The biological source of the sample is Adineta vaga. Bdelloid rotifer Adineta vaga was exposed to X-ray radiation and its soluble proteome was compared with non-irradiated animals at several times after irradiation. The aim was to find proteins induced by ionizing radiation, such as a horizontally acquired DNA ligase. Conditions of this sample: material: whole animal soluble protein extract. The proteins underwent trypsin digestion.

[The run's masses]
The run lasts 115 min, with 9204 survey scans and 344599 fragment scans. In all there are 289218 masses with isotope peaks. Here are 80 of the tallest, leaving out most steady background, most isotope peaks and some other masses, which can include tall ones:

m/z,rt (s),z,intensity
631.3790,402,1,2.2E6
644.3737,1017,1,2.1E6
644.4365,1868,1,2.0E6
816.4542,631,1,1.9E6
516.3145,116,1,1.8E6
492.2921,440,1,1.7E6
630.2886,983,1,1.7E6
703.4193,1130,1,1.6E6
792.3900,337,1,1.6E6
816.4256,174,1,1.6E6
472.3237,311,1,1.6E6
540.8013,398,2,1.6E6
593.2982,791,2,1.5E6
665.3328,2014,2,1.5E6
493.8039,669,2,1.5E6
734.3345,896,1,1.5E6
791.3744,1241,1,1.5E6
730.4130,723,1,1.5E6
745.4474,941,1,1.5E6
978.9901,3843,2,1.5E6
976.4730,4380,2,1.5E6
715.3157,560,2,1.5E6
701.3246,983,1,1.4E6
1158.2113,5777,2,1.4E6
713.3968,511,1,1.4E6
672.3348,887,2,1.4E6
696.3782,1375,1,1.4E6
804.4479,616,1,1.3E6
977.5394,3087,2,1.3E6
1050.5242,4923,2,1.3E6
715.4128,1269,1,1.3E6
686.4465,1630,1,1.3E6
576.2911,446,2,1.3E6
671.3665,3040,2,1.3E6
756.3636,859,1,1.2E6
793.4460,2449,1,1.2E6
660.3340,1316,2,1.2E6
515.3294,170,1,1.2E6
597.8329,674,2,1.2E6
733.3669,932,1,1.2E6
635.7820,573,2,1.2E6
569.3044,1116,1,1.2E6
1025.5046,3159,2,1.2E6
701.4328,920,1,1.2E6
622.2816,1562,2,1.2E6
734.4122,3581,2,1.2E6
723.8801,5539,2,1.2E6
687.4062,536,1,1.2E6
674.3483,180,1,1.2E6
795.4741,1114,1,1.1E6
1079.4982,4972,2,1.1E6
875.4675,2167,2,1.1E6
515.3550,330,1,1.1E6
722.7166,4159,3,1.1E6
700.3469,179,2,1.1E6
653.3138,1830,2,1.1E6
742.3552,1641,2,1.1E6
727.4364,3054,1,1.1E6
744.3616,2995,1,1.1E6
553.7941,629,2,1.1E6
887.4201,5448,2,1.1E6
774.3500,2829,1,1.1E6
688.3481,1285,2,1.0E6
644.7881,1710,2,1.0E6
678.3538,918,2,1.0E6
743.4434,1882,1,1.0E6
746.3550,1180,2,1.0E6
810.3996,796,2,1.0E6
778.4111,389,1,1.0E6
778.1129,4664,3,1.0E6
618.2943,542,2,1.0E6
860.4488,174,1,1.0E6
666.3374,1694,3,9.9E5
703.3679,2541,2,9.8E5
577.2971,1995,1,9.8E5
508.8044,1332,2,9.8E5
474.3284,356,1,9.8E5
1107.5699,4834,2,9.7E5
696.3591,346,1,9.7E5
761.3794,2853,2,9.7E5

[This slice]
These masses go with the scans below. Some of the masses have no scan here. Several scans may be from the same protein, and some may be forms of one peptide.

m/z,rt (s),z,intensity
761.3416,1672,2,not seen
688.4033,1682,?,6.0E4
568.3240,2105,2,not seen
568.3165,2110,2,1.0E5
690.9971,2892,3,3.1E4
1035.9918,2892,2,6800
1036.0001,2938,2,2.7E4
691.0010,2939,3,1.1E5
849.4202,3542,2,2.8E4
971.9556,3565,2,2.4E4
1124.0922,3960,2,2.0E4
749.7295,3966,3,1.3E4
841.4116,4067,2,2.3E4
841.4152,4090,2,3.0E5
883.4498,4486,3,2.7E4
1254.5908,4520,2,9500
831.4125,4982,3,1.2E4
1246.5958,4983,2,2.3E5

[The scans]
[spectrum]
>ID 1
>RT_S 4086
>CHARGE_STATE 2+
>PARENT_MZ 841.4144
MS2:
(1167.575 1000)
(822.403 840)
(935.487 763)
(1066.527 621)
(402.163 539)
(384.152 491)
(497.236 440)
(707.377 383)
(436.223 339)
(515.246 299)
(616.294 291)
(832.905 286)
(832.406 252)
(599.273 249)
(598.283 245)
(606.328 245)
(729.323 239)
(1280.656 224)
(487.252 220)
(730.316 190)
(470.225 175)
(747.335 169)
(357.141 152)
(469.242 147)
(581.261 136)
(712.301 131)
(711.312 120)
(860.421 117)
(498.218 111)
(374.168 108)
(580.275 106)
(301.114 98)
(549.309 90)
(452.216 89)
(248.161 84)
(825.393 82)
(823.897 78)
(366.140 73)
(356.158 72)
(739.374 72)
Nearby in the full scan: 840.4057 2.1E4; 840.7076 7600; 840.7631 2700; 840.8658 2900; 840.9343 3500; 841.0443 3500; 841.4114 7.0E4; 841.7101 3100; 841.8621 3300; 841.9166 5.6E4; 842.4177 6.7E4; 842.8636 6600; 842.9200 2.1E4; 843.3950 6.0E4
First choice: ADNTLTMIDTGIGMTK 99%
Protein: a variant or close relative of Hsp82 (B3G3X7, Adineta vaga)
Peak assignments: y11 at 1167.58, y8 at 822.40, y9 at 935.49, y10 at 1066.53, b4 at 402.16, b4-H2O at 384.15, b5-H2O at 497.24, y7 at 707.38, y4 at 436.22, b5 at 515.25, b6 at 616.29, parent-NH3²⁺ at 832.91, parent-H2O²⁺ at 832.41, b6-NH3 at 599.27, b6-H2O at 598.28, y6 at 606.33, b7-H2O at 729.32, y12 at 1280.66, a5 at 487.25, b7 at 747.34, b8 at 860.42, b5-NH3 at 498.22, a4 at 374.17, b3 at 301.11, y5 at 549.31, y2 at 248.16, y14-H2O²⁺ at 739.37

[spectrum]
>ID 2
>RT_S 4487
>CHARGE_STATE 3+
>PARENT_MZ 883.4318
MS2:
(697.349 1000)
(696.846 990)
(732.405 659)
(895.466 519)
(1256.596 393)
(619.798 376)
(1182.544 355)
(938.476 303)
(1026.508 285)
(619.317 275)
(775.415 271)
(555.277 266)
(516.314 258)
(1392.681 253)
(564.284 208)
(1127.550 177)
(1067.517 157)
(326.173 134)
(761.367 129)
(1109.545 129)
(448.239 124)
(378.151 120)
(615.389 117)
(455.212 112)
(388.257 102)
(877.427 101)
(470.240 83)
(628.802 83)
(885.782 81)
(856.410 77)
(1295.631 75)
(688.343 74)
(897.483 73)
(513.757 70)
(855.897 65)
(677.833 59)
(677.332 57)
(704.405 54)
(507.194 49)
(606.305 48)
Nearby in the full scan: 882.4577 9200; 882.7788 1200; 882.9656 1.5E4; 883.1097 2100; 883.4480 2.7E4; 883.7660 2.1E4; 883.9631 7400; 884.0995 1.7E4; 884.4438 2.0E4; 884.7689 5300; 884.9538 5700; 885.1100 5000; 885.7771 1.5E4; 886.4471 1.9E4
First choice: RGYEIIYMTEPIDEYC(cam)VQQLK 99%
Protein: a variant or close relative of Hsp82 (B3G3X7, Adineta vaga)
Peak assignments: y11²⁺ M+1 at 697.35, y11²⁺ at 696.85, b6 at 732.41, b7 at 895.47, b10 at 1256.60, b10-H2O²⁺ at 619.80, y9 at 1182.54, y7 at 938.48, b8 at 1026.51, b5 at 619.32, y6 at 775.42, b9-H2O²⁺ at 555.28, y4 at 516.31, y11 at 1392.68, b9²⁺ at 564.28, b9 at 1127.55, y8 at 1067.52, internal PID at 326.17, y12²⁺ at 761.37, b9-H2O at 1109.55, b7²⁺ at 448.24, y5 at 615.39, internal EPID at 455.21, y3 at 388.26, b10²⁺ at 628.80, y10 at 1295.63, b8²⁺ at 513.76, b14²⁺ at 855.90, b11²⁺ M+1 at 677.83, b11²⁺ at 677.33, a6 at 704.41

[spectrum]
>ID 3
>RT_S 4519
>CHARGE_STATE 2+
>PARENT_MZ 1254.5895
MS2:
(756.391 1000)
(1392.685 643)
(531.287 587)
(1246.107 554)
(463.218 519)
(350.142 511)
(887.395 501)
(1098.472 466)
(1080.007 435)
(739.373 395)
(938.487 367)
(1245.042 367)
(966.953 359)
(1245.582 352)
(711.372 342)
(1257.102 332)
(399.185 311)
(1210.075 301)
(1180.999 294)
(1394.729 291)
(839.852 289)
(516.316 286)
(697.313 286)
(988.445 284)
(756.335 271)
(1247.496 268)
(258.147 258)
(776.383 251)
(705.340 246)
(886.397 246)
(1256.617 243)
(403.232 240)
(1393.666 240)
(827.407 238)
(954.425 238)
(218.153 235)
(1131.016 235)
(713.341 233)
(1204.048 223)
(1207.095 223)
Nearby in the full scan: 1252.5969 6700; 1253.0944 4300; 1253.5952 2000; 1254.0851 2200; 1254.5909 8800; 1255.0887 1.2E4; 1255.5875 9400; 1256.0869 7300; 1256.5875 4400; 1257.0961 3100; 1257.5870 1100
Against scan 2, this peptide measures about 140.11 Da lighter. Shared peaks include that scan's y4, y7 and y11. Shifted by that mass: scan 2's b8 to 886.40 (b7 here).
First choice: GYEIIYM(ox)TEPIDEYC(cam)VQQLK 90%
Protein: a variant or close relative of Hsp82 (B3G3X7, Adineta vaga)
Peak assignments: y11 at 1392.69, b4 at 463.22, b3 at 350.14, b9-H2O at 1098.47, y17²⁺ at 1080.01, b6 at 739.37, y7 at 938.49, y15²⁺ at 966.95, parent-H2O²⁺ at 1245.58, a6 at 711.37, y4 at 516.32, b7 at 886.40

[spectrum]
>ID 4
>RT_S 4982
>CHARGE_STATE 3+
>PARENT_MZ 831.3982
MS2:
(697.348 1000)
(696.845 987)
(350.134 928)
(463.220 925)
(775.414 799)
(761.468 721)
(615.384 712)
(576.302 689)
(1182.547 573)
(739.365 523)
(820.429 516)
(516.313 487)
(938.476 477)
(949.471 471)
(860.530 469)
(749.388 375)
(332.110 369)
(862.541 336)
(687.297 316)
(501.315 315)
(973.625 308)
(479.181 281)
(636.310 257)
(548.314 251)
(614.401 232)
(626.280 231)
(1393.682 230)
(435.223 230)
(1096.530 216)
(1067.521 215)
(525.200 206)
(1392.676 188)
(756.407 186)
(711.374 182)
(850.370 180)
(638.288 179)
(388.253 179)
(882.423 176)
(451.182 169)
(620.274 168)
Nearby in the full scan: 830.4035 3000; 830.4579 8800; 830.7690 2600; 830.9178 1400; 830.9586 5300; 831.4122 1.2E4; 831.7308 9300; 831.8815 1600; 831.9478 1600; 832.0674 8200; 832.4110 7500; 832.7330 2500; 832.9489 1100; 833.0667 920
Against scan 3, this peptide measures about 15.99 Da lighter. The peaks in common include scan 3's b3, b4, b6, y4, y7 and y11.
First choice: GYEIIYMTEPIDEYC(cam)VQQLK 99%
Protein: a variant or close relative of Hsp82 (B3G3X7, Adineta vaga)
Peak assignments: y11²⁺ M+1 at 697.35, y11²⁺ at 696.85, b3 at 350.13, b4 at 463.22, y6 at 775.41, y5 at 615.38, b5 at 576.30, y9 at 1182.55, b6 at 739.37, y4 at 516.31, y7 at 938.48, y11 M+1 at 1393.68, a4 at 435.22, y8 at 1067.52, internal YMTE at 525.20, y11 at 1392.68, a6 at 711.37, y3 at 388.25

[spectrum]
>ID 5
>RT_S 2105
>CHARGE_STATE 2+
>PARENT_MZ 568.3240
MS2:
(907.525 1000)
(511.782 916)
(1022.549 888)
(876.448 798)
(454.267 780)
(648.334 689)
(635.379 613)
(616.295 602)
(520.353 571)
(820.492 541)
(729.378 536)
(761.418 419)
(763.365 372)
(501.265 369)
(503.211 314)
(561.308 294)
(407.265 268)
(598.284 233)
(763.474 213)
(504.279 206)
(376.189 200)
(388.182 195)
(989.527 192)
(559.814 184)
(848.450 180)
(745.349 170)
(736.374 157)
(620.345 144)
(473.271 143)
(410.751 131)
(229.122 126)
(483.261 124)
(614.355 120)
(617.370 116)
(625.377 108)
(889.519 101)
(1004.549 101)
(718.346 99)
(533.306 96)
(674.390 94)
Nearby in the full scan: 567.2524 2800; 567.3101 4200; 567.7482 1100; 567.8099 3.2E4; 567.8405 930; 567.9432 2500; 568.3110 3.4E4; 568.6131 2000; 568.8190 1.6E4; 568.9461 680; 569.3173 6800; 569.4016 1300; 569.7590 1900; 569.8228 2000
First choice: LDSGKDLFIK 99%
Protein: a variant or close relative of Hsp82 (B3G3X7, Adineta vaga)
Peak assignments: y8 at 907.53, y9²⁺ at 511.78, y9 at 1022.55, b8 at 876.45, y8²⁺ at 454.27, y5 at 635.38, b6 at 616.30, y4 at 520.35, y7 at 820.49, b7 at 729.38, b5 at 501.27, y3 at 407.27, b6-H2O at 598.28, y6 at 763.47, internal KDLF at 504.28, internal DLF at 376.19, internal DSGK at 388.18, b9 at 989.53, parent-NH3²⁺ at 559.81, a8 at 848.45, a5 at 473.27, y7²⁺ at 410.75, b2 at 229.12, b5-H2O at 483.26, y5-H2O at 617.37, y8-H2O at 889.52, y9-H2O at 1004.55

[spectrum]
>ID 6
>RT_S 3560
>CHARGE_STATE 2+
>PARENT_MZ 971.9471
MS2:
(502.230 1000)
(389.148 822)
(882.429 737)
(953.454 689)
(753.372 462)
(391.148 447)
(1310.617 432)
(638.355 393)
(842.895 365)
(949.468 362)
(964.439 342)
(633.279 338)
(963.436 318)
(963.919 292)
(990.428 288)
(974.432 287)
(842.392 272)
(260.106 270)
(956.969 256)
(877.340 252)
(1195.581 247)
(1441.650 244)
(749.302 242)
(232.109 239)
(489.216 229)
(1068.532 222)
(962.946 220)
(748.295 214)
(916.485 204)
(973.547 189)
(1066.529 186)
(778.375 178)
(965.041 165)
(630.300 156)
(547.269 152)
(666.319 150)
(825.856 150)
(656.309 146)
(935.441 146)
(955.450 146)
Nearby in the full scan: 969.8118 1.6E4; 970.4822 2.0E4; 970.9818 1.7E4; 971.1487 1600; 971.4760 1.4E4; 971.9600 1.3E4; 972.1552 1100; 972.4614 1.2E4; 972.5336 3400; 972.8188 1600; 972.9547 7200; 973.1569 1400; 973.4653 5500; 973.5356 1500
First choice: C(cam)VELMDEIAEDKESFK 99%
Protein: a variant or close relative of Hsp82 (B3G3X7, Adineta vaga)
Peak assignments: b4 at 502.23, b3 at 389.15, y7 at 882.43, y8 at 953.45, y6 at 753.37, y11 at 1310.62, y5 at 638.36, y14²⁺ M+1 at 842.90, b5 at 633.28, parent-NH3²⁺ at 963.44, b8 at 990.43, y14²⁺ at 842.39, b2 at 260.11, b7 at 877.34, y10 at 1195.58, y12 at 1441.65, a2 at 232.11, parent-H2O²⁺ at 962.95, b6 at 748.30, y9 at 1066.53, y8-H2O at 935.44

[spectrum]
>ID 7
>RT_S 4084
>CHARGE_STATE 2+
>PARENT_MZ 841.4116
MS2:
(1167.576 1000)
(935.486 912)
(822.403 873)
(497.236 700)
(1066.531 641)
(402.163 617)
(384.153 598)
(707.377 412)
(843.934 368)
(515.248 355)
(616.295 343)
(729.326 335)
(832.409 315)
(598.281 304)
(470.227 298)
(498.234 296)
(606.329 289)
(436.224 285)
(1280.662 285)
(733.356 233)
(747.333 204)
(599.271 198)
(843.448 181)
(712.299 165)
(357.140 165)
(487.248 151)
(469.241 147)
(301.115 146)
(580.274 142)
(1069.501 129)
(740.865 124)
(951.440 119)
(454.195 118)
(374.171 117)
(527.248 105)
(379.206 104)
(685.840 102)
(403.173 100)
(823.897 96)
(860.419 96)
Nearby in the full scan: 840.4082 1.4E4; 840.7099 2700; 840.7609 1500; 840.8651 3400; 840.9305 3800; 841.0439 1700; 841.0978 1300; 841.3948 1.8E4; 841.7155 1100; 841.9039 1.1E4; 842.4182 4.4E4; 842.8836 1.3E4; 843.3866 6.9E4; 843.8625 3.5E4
The same precursor as scan 1 and at about the same time. The peaks in common include scan 1's y4, y6, y7, y8, y9, y10, y11 and y12.
First choice: ADNTLTMIDTGIGMTK 99%
Protein: a variant or close relative of Hsp82 (B3G3X7, Adineta vaga)
Peak assignments: y11 at 1167.58, y9 at 935.49, y8 at 822.40, b5-H2O at 497.24, y10 at 1066.53, b4 at 402.16, b4-H2O at 384.15, y7 at 707.38, b5 at 515.25, b6 at 616.30, b7-H2O at 729.33, parent-H2O²⁺ at 832.41, b6-H2O at 598.28, y6 at 606.33, y4 at 436.22, y12 at 1280.66, b7 at 747.33, b6-NH3 at 599.27, b3 at 301.12, a4 at 374.17, y3 at 379.21, b8 at 860.42

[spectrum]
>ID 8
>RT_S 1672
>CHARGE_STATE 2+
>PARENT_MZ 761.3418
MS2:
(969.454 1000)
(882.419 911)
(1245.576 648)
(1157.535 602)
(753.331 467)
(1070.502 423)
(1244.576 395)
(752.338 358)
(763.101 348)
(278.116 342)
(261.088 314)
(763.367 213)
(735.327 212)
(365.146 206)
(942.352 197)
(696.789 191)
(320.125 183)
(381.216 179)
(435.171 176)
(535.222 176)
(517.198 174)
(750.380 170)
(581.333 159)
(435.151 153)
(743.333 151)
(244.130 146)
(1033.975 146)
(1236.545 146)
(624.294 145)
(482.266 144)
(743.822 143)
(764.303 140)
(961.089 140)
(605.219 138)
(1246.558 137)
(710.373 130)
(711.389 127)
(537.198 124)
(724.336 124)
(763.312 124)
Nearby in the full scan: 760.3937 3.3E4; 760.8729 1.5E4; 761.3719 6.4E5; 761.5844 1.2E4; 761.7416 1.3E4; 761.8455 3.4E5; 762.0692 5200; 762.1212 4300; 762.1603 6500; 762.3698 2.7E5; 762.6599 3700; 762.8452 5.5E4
First choice: YNSSTSGDEVTSFK 99%
Protein: a variant or close relative of Hsp82 (B3G3X7, Adineta vaga)
Peak assignments: y9 at 969.45, y8 at 882.42, y11 at 1157.54, y10 at 1070.50, y12 at 1244.58, parent-H2O²⁺ at 752.34, b2 at 278.12, b2-NH3 at 261.09, b3 at 365.15, y3 at 381.22, b5-H2O at 535.22, y5 at 581.33, b4-NH3 at 435.15, y4 at 482.27, y6 at 710.37

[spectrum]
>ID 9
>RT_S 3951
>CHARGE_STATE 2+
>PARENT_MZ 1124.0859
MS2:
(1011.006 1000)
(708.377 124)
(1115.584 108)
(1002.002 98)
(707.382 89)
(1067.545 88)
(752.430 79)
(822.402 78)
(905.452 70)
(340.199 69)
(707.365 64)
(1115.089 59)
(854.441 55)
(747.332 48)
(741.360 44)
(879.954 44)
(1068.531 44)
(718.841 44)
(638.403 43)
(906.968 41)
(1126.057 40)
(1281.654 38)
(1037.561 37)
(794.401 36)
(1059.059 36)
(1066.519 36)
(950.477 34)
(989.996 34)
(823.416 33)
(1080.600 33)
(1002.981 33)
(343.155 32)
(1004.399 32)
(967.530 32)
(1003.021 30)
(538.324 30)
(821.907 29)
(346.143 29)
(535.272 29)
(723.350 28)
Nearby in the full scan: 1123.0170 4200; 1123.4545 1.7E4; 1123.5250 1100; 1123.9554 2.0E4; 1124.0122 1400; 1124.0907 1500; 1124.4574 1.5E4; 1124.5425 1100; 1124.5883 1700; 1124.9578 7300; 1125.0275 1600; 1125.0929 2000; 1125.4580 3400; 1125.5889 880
Compared with scan 1, this peptide measures about 565.34 Da heavier. Shared peaks include that scan's y7, y8 and y10. Shifted by that mass: scan 1's b5 to 1080.60 (b10 here).
First choice: IIPNKADNTLTMIDTGIGMTK 90%
Protein: a variant or close relative of Hsp82 (B3G3X7, Adineta vaga)
Peak assignments: y19²⁺ at 1011.01, parent-NH3²⁺ at 1115.58, y19-H2O²⁺ at 1002.00, y7 at 707.38, y20²⁺ at 1067.55, b7 at 752.43, y8 at 822.40, y17²⁺ at 905.45, internal PNK at 340.20, parent-H2O²⁺ at 1115.09, y10 at 1066.52, b9-NH3 at 950.48, b10 at 1080.60, b9 at 967.53

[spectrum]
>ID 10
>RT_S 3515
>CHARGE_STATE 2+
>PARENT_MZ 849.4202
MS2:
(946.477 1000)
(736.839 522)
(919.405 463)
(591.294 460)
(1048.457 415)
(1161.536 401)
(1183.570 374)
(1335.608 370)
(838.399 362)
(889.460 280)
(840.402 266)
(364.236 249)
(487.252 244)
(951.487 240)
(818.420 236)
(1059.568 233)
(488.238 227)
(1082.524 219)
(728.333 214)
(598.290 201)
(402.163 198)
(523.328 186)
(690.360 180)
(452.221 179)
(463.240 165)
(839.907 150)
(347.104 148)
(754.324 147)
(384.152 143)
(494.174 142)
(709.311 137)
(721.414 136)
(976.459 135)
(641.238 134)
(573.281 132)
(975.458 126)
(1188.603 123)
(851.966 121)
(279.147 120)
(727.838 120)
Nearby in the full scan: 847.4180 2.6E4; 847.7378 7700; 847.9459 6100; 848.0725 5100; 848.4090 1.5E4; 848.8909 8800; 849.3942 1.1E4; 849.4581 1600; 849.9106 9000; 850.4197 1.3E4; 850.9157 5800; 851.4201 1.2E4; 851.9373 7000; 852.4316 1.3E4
Against scan 1, the neutral mass is about 16.01 Da heavier. Recurring here: scan 1's b4. Shifted by that mass: that scan's y8 to 838.40, y9 to 951.49, y10 to 1082.52, y11 to 1183.57.
First choice: ADNTLTMIDTGIGM(ox)TK 90%
Protein: a variant or close relative of Hsp82 (B3G3X7, Adineta vaga)
Peak assignments: y11 at 1183.57, y8 at 838.40, parent-H2O²⁺ at 840.40, y9 at 951.49, y10 at 1082.52, b6-H2O at 598.29, b4 at 402.16, y4 at 452.22, b4-H2O at 384.15, b9 M+1 at 976.46, b9 at 975.46
Likely also present: FFGC(cam)ELGAQVQMNAK, 2+, precursor 850.40. Ions: y5 at 591.29, b5 at 641.24, y6 at 690.36, b6 at 754.32, y7 at 818.42, y8 at 889.46, y9 at 946.48, y10 at 1059.57, y11 at 1188.60

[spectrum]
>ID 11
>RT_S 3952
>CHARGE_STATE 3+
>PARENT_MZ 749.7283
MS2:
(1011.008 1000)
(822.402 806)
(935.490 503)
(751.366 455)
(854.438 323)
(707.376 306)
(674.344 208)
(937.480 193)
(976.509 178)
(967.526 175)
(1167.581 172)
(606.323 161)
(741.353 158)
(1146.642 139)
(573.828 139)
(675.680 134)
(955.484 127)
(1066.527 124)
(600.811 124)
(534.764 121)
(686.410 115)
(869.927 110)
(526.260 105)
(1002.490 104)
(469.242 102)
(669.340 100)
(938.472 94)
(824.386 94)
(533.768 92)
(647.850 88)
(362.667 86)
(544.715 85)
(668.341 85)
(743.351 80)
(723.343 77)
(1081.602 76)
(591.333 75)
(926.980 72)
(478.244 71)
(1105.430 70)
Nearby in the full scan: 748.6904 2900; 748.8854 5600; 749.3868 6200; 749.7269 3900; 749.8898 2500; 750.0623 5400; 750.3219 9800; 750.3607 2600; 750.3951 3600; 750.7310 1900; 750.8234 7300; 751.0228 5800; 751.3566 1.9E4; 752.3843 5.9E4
Same neutral mass as scan 9, at another charge and at about the same time. The peaks in common include that scan's b9, y7, y8, y10 and y19²⁺.
First choice: IIPNKADNTLTMIDTGIGMTK 90%
Protein: a variant or close relative of Hsp82 (B3G3X7, Adineta vaga)
Peak assignments: y19²⁺ at 1011.01, y8 at 822.40, y9 at 935.49, y7 at 707.38, y19³⁺ at 674.34, b9 at 967.53, y11 at 1167.58, y6 at 606.32, y10 at 1066.53, internal PNKAD at 526.26, y19-NH3²⁺ at 1002.49, y10²⁺ at 533.77, b12-H2O²⁺ at 647.85, b11²⁺ at 591.33

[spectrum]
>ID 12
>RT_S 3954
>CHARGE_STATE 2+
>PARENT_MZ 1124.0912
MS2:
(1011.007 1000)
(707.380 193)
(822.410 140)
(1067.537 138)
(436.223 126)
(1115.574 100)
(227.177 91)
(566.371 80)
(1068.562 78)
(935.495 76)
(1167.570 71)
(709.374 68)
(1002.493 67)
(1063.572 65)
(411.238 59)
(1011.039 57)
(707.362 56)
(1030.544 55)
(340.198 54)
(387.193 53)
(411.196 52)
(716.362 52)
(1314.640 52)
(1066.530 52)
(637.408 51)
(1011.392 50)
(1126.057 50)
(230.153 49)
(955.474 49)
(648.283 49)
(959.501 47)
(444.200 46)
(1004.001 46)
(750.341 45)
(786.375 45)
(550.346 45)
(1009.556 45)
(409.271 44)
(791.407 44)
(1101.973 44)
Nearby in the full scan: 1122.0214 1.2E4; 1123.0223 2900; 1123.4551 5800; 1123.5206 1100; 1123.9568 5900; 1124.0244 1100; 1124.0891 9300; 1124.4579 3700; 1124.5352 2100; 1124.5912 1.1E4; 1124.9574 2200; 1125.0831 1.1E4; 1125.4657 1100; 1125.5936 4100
The same neutral mass as scan 11, in a different charge state and at about the same time. Recurring here: scan 11's y7, y8, y9, y10, y11 and y19²⁺.
First choice: IIPNKADNTLTMIDTGIGMTK 99%
Protein: a variant or close relative of Hsp82 (B3G3X7, Adineta vaga)
Peak assignments: y19²⁺ at 1011.01, y7 at 707.38, y8 at 822.41, y20²⁺ at 1067.54, y4 at 436.22, parent-NH3²⁺ at 1115.57, b2 at 227.18, b5 at 566.37, y9 at 935.50, y11 at 1167.57, y19-NH3²⁺ at 1002.49, b10-NH3 at 1063.57, internal PNKA at 411.24, internal PNK at 340.20, internal IDTG at 387.19, y10 at 1066.53, b6 at 637.41, y2-H2O at 230.15

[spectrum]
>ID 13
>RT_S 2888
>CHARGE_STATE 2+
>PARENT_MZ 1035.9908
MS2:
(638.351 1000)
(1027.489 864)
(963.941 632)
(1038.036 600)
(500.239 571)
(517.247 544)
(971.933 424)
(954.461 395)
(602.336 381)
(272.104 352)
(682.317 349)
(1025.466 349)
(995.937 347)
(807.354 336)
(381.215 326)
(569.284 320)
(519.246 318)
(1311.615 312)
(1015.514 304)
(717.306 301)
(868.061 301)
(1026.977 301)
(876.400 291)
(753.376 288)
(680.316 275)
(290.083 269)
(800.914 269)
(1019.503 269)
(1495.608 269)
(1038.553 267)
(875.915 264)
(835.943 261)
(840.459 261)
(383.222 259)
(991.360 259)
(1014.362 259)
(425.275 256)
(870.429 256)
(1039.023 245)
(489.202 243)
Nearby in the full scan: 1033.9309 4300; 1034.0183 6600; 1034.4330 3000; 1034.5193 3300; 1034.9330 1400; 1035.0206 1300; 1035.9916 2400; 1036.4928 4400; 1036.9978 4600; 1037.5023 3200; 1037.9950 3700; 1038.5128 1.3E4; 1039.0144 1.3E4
Compared with scan 6, this peptide measures about 128.09 Da heavier. The peaks in common include that scan's y5 and y6. Shifted by that mass: that scan's b3 to 517.25 (b4 here), b6 to 876.40 (b7 here).
First choice: KC(cam)VELMDEIAEDKESFK 90%
Protein: a variant or close relative of Hsp82 (B3G3X7, Adineta vaga)
Peak assignments: y5 at 638.35, parent-NH3²⁺ at 1027.49, b4 at 517.25, y16²⁺ at 971.93, b2-NH3 at 272.10, y3 at 381.22, b12²⁺ at 717.31, parent-H2O²⁺ at 1026.98, b7 at 876.40, y6 at 753.38, internal ELMD at 489.20

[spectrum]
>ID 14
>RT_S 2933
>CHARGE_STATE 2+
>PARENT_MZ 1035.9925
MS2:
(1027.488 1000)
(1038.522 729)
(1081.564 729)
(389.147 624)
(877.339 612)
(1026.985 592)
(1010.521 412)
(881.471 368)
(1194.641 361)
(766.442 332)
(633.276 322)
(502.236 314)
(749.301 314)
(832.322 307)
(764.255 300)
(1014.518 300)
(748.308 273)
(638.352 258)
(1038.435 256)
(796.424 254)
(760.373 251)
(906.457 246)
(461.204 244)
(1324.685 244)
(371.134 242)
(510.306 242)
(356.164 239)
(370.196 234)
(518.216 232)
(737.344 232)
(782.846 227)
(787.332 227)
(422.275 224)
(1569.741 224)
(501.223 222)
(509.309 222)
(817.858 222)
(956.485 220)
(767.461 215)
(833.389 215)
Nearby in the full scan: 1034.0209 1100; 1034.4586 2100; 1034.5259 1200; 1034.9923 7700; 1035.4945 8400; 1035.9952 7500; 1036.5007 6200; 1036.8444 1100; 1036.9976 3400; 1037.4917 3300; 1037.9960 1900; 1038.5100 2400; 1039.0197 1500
Against scan 6, this peptide measures about 128.09 Da heavier. Recurring here: scan 6's b3, b4, b5, b6 and b7. Shifted by that mass: scan 6's y5 to 766.44 (y6 here), y6 to 881.47 (y7 here), y7 to 1010.52 (y8 here), y8 to 1081.56 (y9 here), y9 to 1194.64 (y10 here).
First choice: C(cam)VELMDEIAEDKESFKK 99%
Protein: a variant or close relative of Hsp82 (B3G3X7, Adineta vaga)
Peak assignments: parent-NH3²⁺ at 1027.49, y9 at 1081.56, b3 at 389.15, b7 at 877.34, parent-H2O²⁺ at 1026.99, y8 at 1010.52, y7 at 881.47, y10 at 1194.64, y6 at 766.44, b5 at 633.28, b4 at 502.24, b6 at 748.31, y5 at 638.35, y15²⁺ at 906.46, b3-H2O at 371.13, y3 at 422.28, y13 at 1569.74, y4 at 509.31

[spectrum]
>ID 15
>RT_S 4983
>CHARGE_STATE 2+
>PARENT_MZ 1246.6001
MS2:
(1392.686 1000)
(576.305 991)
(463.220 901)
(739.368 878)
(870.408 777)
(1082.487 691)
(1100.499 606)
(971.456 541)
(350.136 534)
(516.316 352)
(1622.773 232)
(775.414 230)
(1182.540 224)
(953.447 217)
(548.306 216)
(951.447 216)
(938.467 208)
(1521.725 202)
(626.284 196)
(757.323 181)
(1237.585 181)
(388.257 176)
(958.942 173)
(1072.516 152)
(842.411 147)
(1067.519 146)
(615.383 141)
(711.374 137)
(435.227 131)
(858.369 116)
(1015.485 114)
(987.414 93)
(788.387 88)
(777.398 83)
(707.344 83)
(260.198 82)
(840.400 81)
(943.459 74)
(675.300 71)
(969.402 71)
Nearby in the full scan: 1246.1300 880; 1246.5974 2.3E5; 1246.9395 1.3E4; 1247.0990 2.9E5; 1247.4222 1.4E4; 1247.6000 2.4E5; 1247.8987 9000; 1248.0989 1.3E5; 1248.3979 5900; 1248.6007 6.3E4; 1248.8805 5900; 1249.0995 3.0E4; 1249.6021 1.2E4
The same neutral mass as scan 4, in a different charge state and at about the same time. Recurring here: that scan's b6, y3, y4, y5, y6, y8, y9 and y11.
First choice: GYEIIYMTEPIDEYC(cam)VQQLK 99%
Protein: a variant or close relative of Hsp82 (B3G3X7, Adineta vaga)
Peak assignments: y11 at 1392.69, b5 at 576.31, b4 at 463.22, b6 at 739.37, b7 at 870.41, b9-H2O at 1082.49, b9 at 1100.50, b8 at 971.46, b3 at 350.14, y4 at 516.32, y13 at 1622.77, y6 at 775.41, y9 at 1182.54, b8-H2O at 953.45, a5 at 548.31, y12 at 1521.73, parent-H2O²⁺ at 1237.59, y3 at 388.26, y15²⁺ at 958.94, a7 at 842.41, y8 at 1067.52, y5 at 615.38, a6 at 711.37, a4 at 435.23, y16²⁺ at 1015.49, y2 at 260.20, a8 at 943.46

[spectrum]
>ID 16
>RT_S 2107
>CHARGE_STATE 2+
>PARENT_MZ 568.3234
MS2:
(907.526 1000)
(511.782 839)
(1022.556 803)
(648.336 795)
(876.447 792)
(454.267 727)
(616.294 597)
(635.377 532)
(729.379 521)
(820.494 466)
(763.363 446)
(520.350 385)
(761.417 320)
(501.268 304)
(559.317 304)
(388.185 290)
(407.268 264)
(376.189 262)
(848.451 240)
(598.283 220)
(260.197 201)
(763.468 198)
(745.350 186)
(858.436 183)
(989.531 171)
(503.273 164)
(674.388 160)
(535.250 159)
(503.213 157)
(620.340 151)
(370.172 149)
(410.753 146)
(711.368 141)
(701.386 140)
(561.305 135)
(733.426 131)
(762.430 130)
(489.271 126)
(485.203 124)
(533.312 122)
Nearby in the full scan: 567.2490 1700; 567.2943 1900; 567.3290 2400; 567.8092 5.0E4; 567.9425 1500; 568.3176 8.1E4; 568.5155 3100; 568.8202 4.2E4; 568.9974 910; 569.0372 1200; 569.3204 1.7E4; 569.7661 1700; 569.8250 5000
The same precursor as scan 5 and at about the same time. Shared peaks include that scan's y5, y6, y7, y7²⁺, y8, y8²⁺, y9 and y9²⁺.
First choice: LDSGKDLFIK 99%
Protein: a variant or close relative of Hsp82 (B3G3X7, Adineta vaga)
Peak assignments: y8 at 907.53, y9²⁺ at 511.78, y9 at 1022.56, b8 at 876.45, y8²⁺ at 454.27, b6 at 616.29, y5 at 635.38, b7 at 729.38, y7 at 820.49, y4 at 520.35, b5 at 501.27, parent-H2O²⁺ at 559.32, internal DSGK at 388.19, y3 at 407.27, internal DLF at 376.19, a8 at 848.45, b6-H2O at 598.28, y2 at 260.20, y6 at 763.47, b8-H2O at 858.44, b9 at 989.53, y7²⁺ at 410.75, b7-H2O at 711.37, a7 at 701.39, internal DLFI at 489.27

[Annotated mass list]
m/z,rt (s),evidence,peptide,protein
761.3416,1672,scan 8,YNSSTSGDEVTSFK,a variant or close relative of Hsp82 (B3G3X7)
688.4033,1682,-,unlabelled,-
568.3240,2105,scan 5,LDSGKDLFIK,a variant or close relative of Hsp82 (B3G3X7)
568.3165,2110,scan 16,LDSGKDLFIK,a variant or close relative of Hsp82 (B3G3X7)
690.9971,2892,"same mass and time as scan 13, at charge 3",KC(cam)VELMDEIAEDKESFK,a variant or close relative of Hsp82 (B3G3X7)
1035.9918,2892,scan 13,KC(cam)VELMDEIAEDKESFK,a variant or close relative of Hsp82 (B3G3X7)
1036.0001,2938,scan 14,C(cam)VELMDEIAEDKESFKK,a variant or close relative of Hsp82 (B3G3X7)
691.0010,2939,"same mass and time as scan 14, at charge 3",C(cam)VELMDEIAEDKESFKK,a variant or close relative of Hsp82 (B3G3X7)
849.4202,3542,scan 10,ADNTLTMIDTGIGM(ox)TK,a variant or close relative of Hsp82 (B3G3X7)
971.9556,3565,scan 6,C(cam)VELMDEIAEDKESFK,a variant or close relative of Hsp82 (B3G3X7)
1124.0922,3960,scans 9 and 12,IIPNKADNTLTMIDTGIGMTK,a variant or close relative of Hsp82 (B3G3X7)
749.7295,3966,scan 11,IIPNKADNTLTMIDTGIGMTK,a variant or close relative of Hsp82 (B3G3X7)
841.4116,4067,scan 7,ADNTLTMIDTGIGMTK,a variant or close relative of Hsp82 (B3G3X7)
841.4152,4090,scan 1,ADNTLTMIDTGIGMTK,a variant or close relative of Hsp82 (B3G3X7)
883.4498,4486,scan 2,RGYEIIYMTEPIDEYC(cam)VQQLK,a variant or close relative of Hsp82 (B3G3X7)
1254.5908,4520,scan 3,GYEIIYM(ox)TEPIDEYC(cam)VQQLK,a variant or close relative of Hsp82 (B3G3X7)
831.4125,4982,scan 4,GYEIIYMTEPIDEYC(cam)VQQLK,a variant or close relative of Hsp82 (B3G3X7)
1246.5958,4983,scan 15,GYEIIYMTEPIDEYC(cam)VQQLK,a variant or close relative of Hsp82 (B3G3X7)

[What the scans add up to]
- Scans 1, 2, 3, 4, 5, 6, 7, 8, 9, 10, 11, 12, 13, 14, 15 and 16: 9 peptides of Hsp82 (B3G3X7, Adineta vaga) or of its close relatives.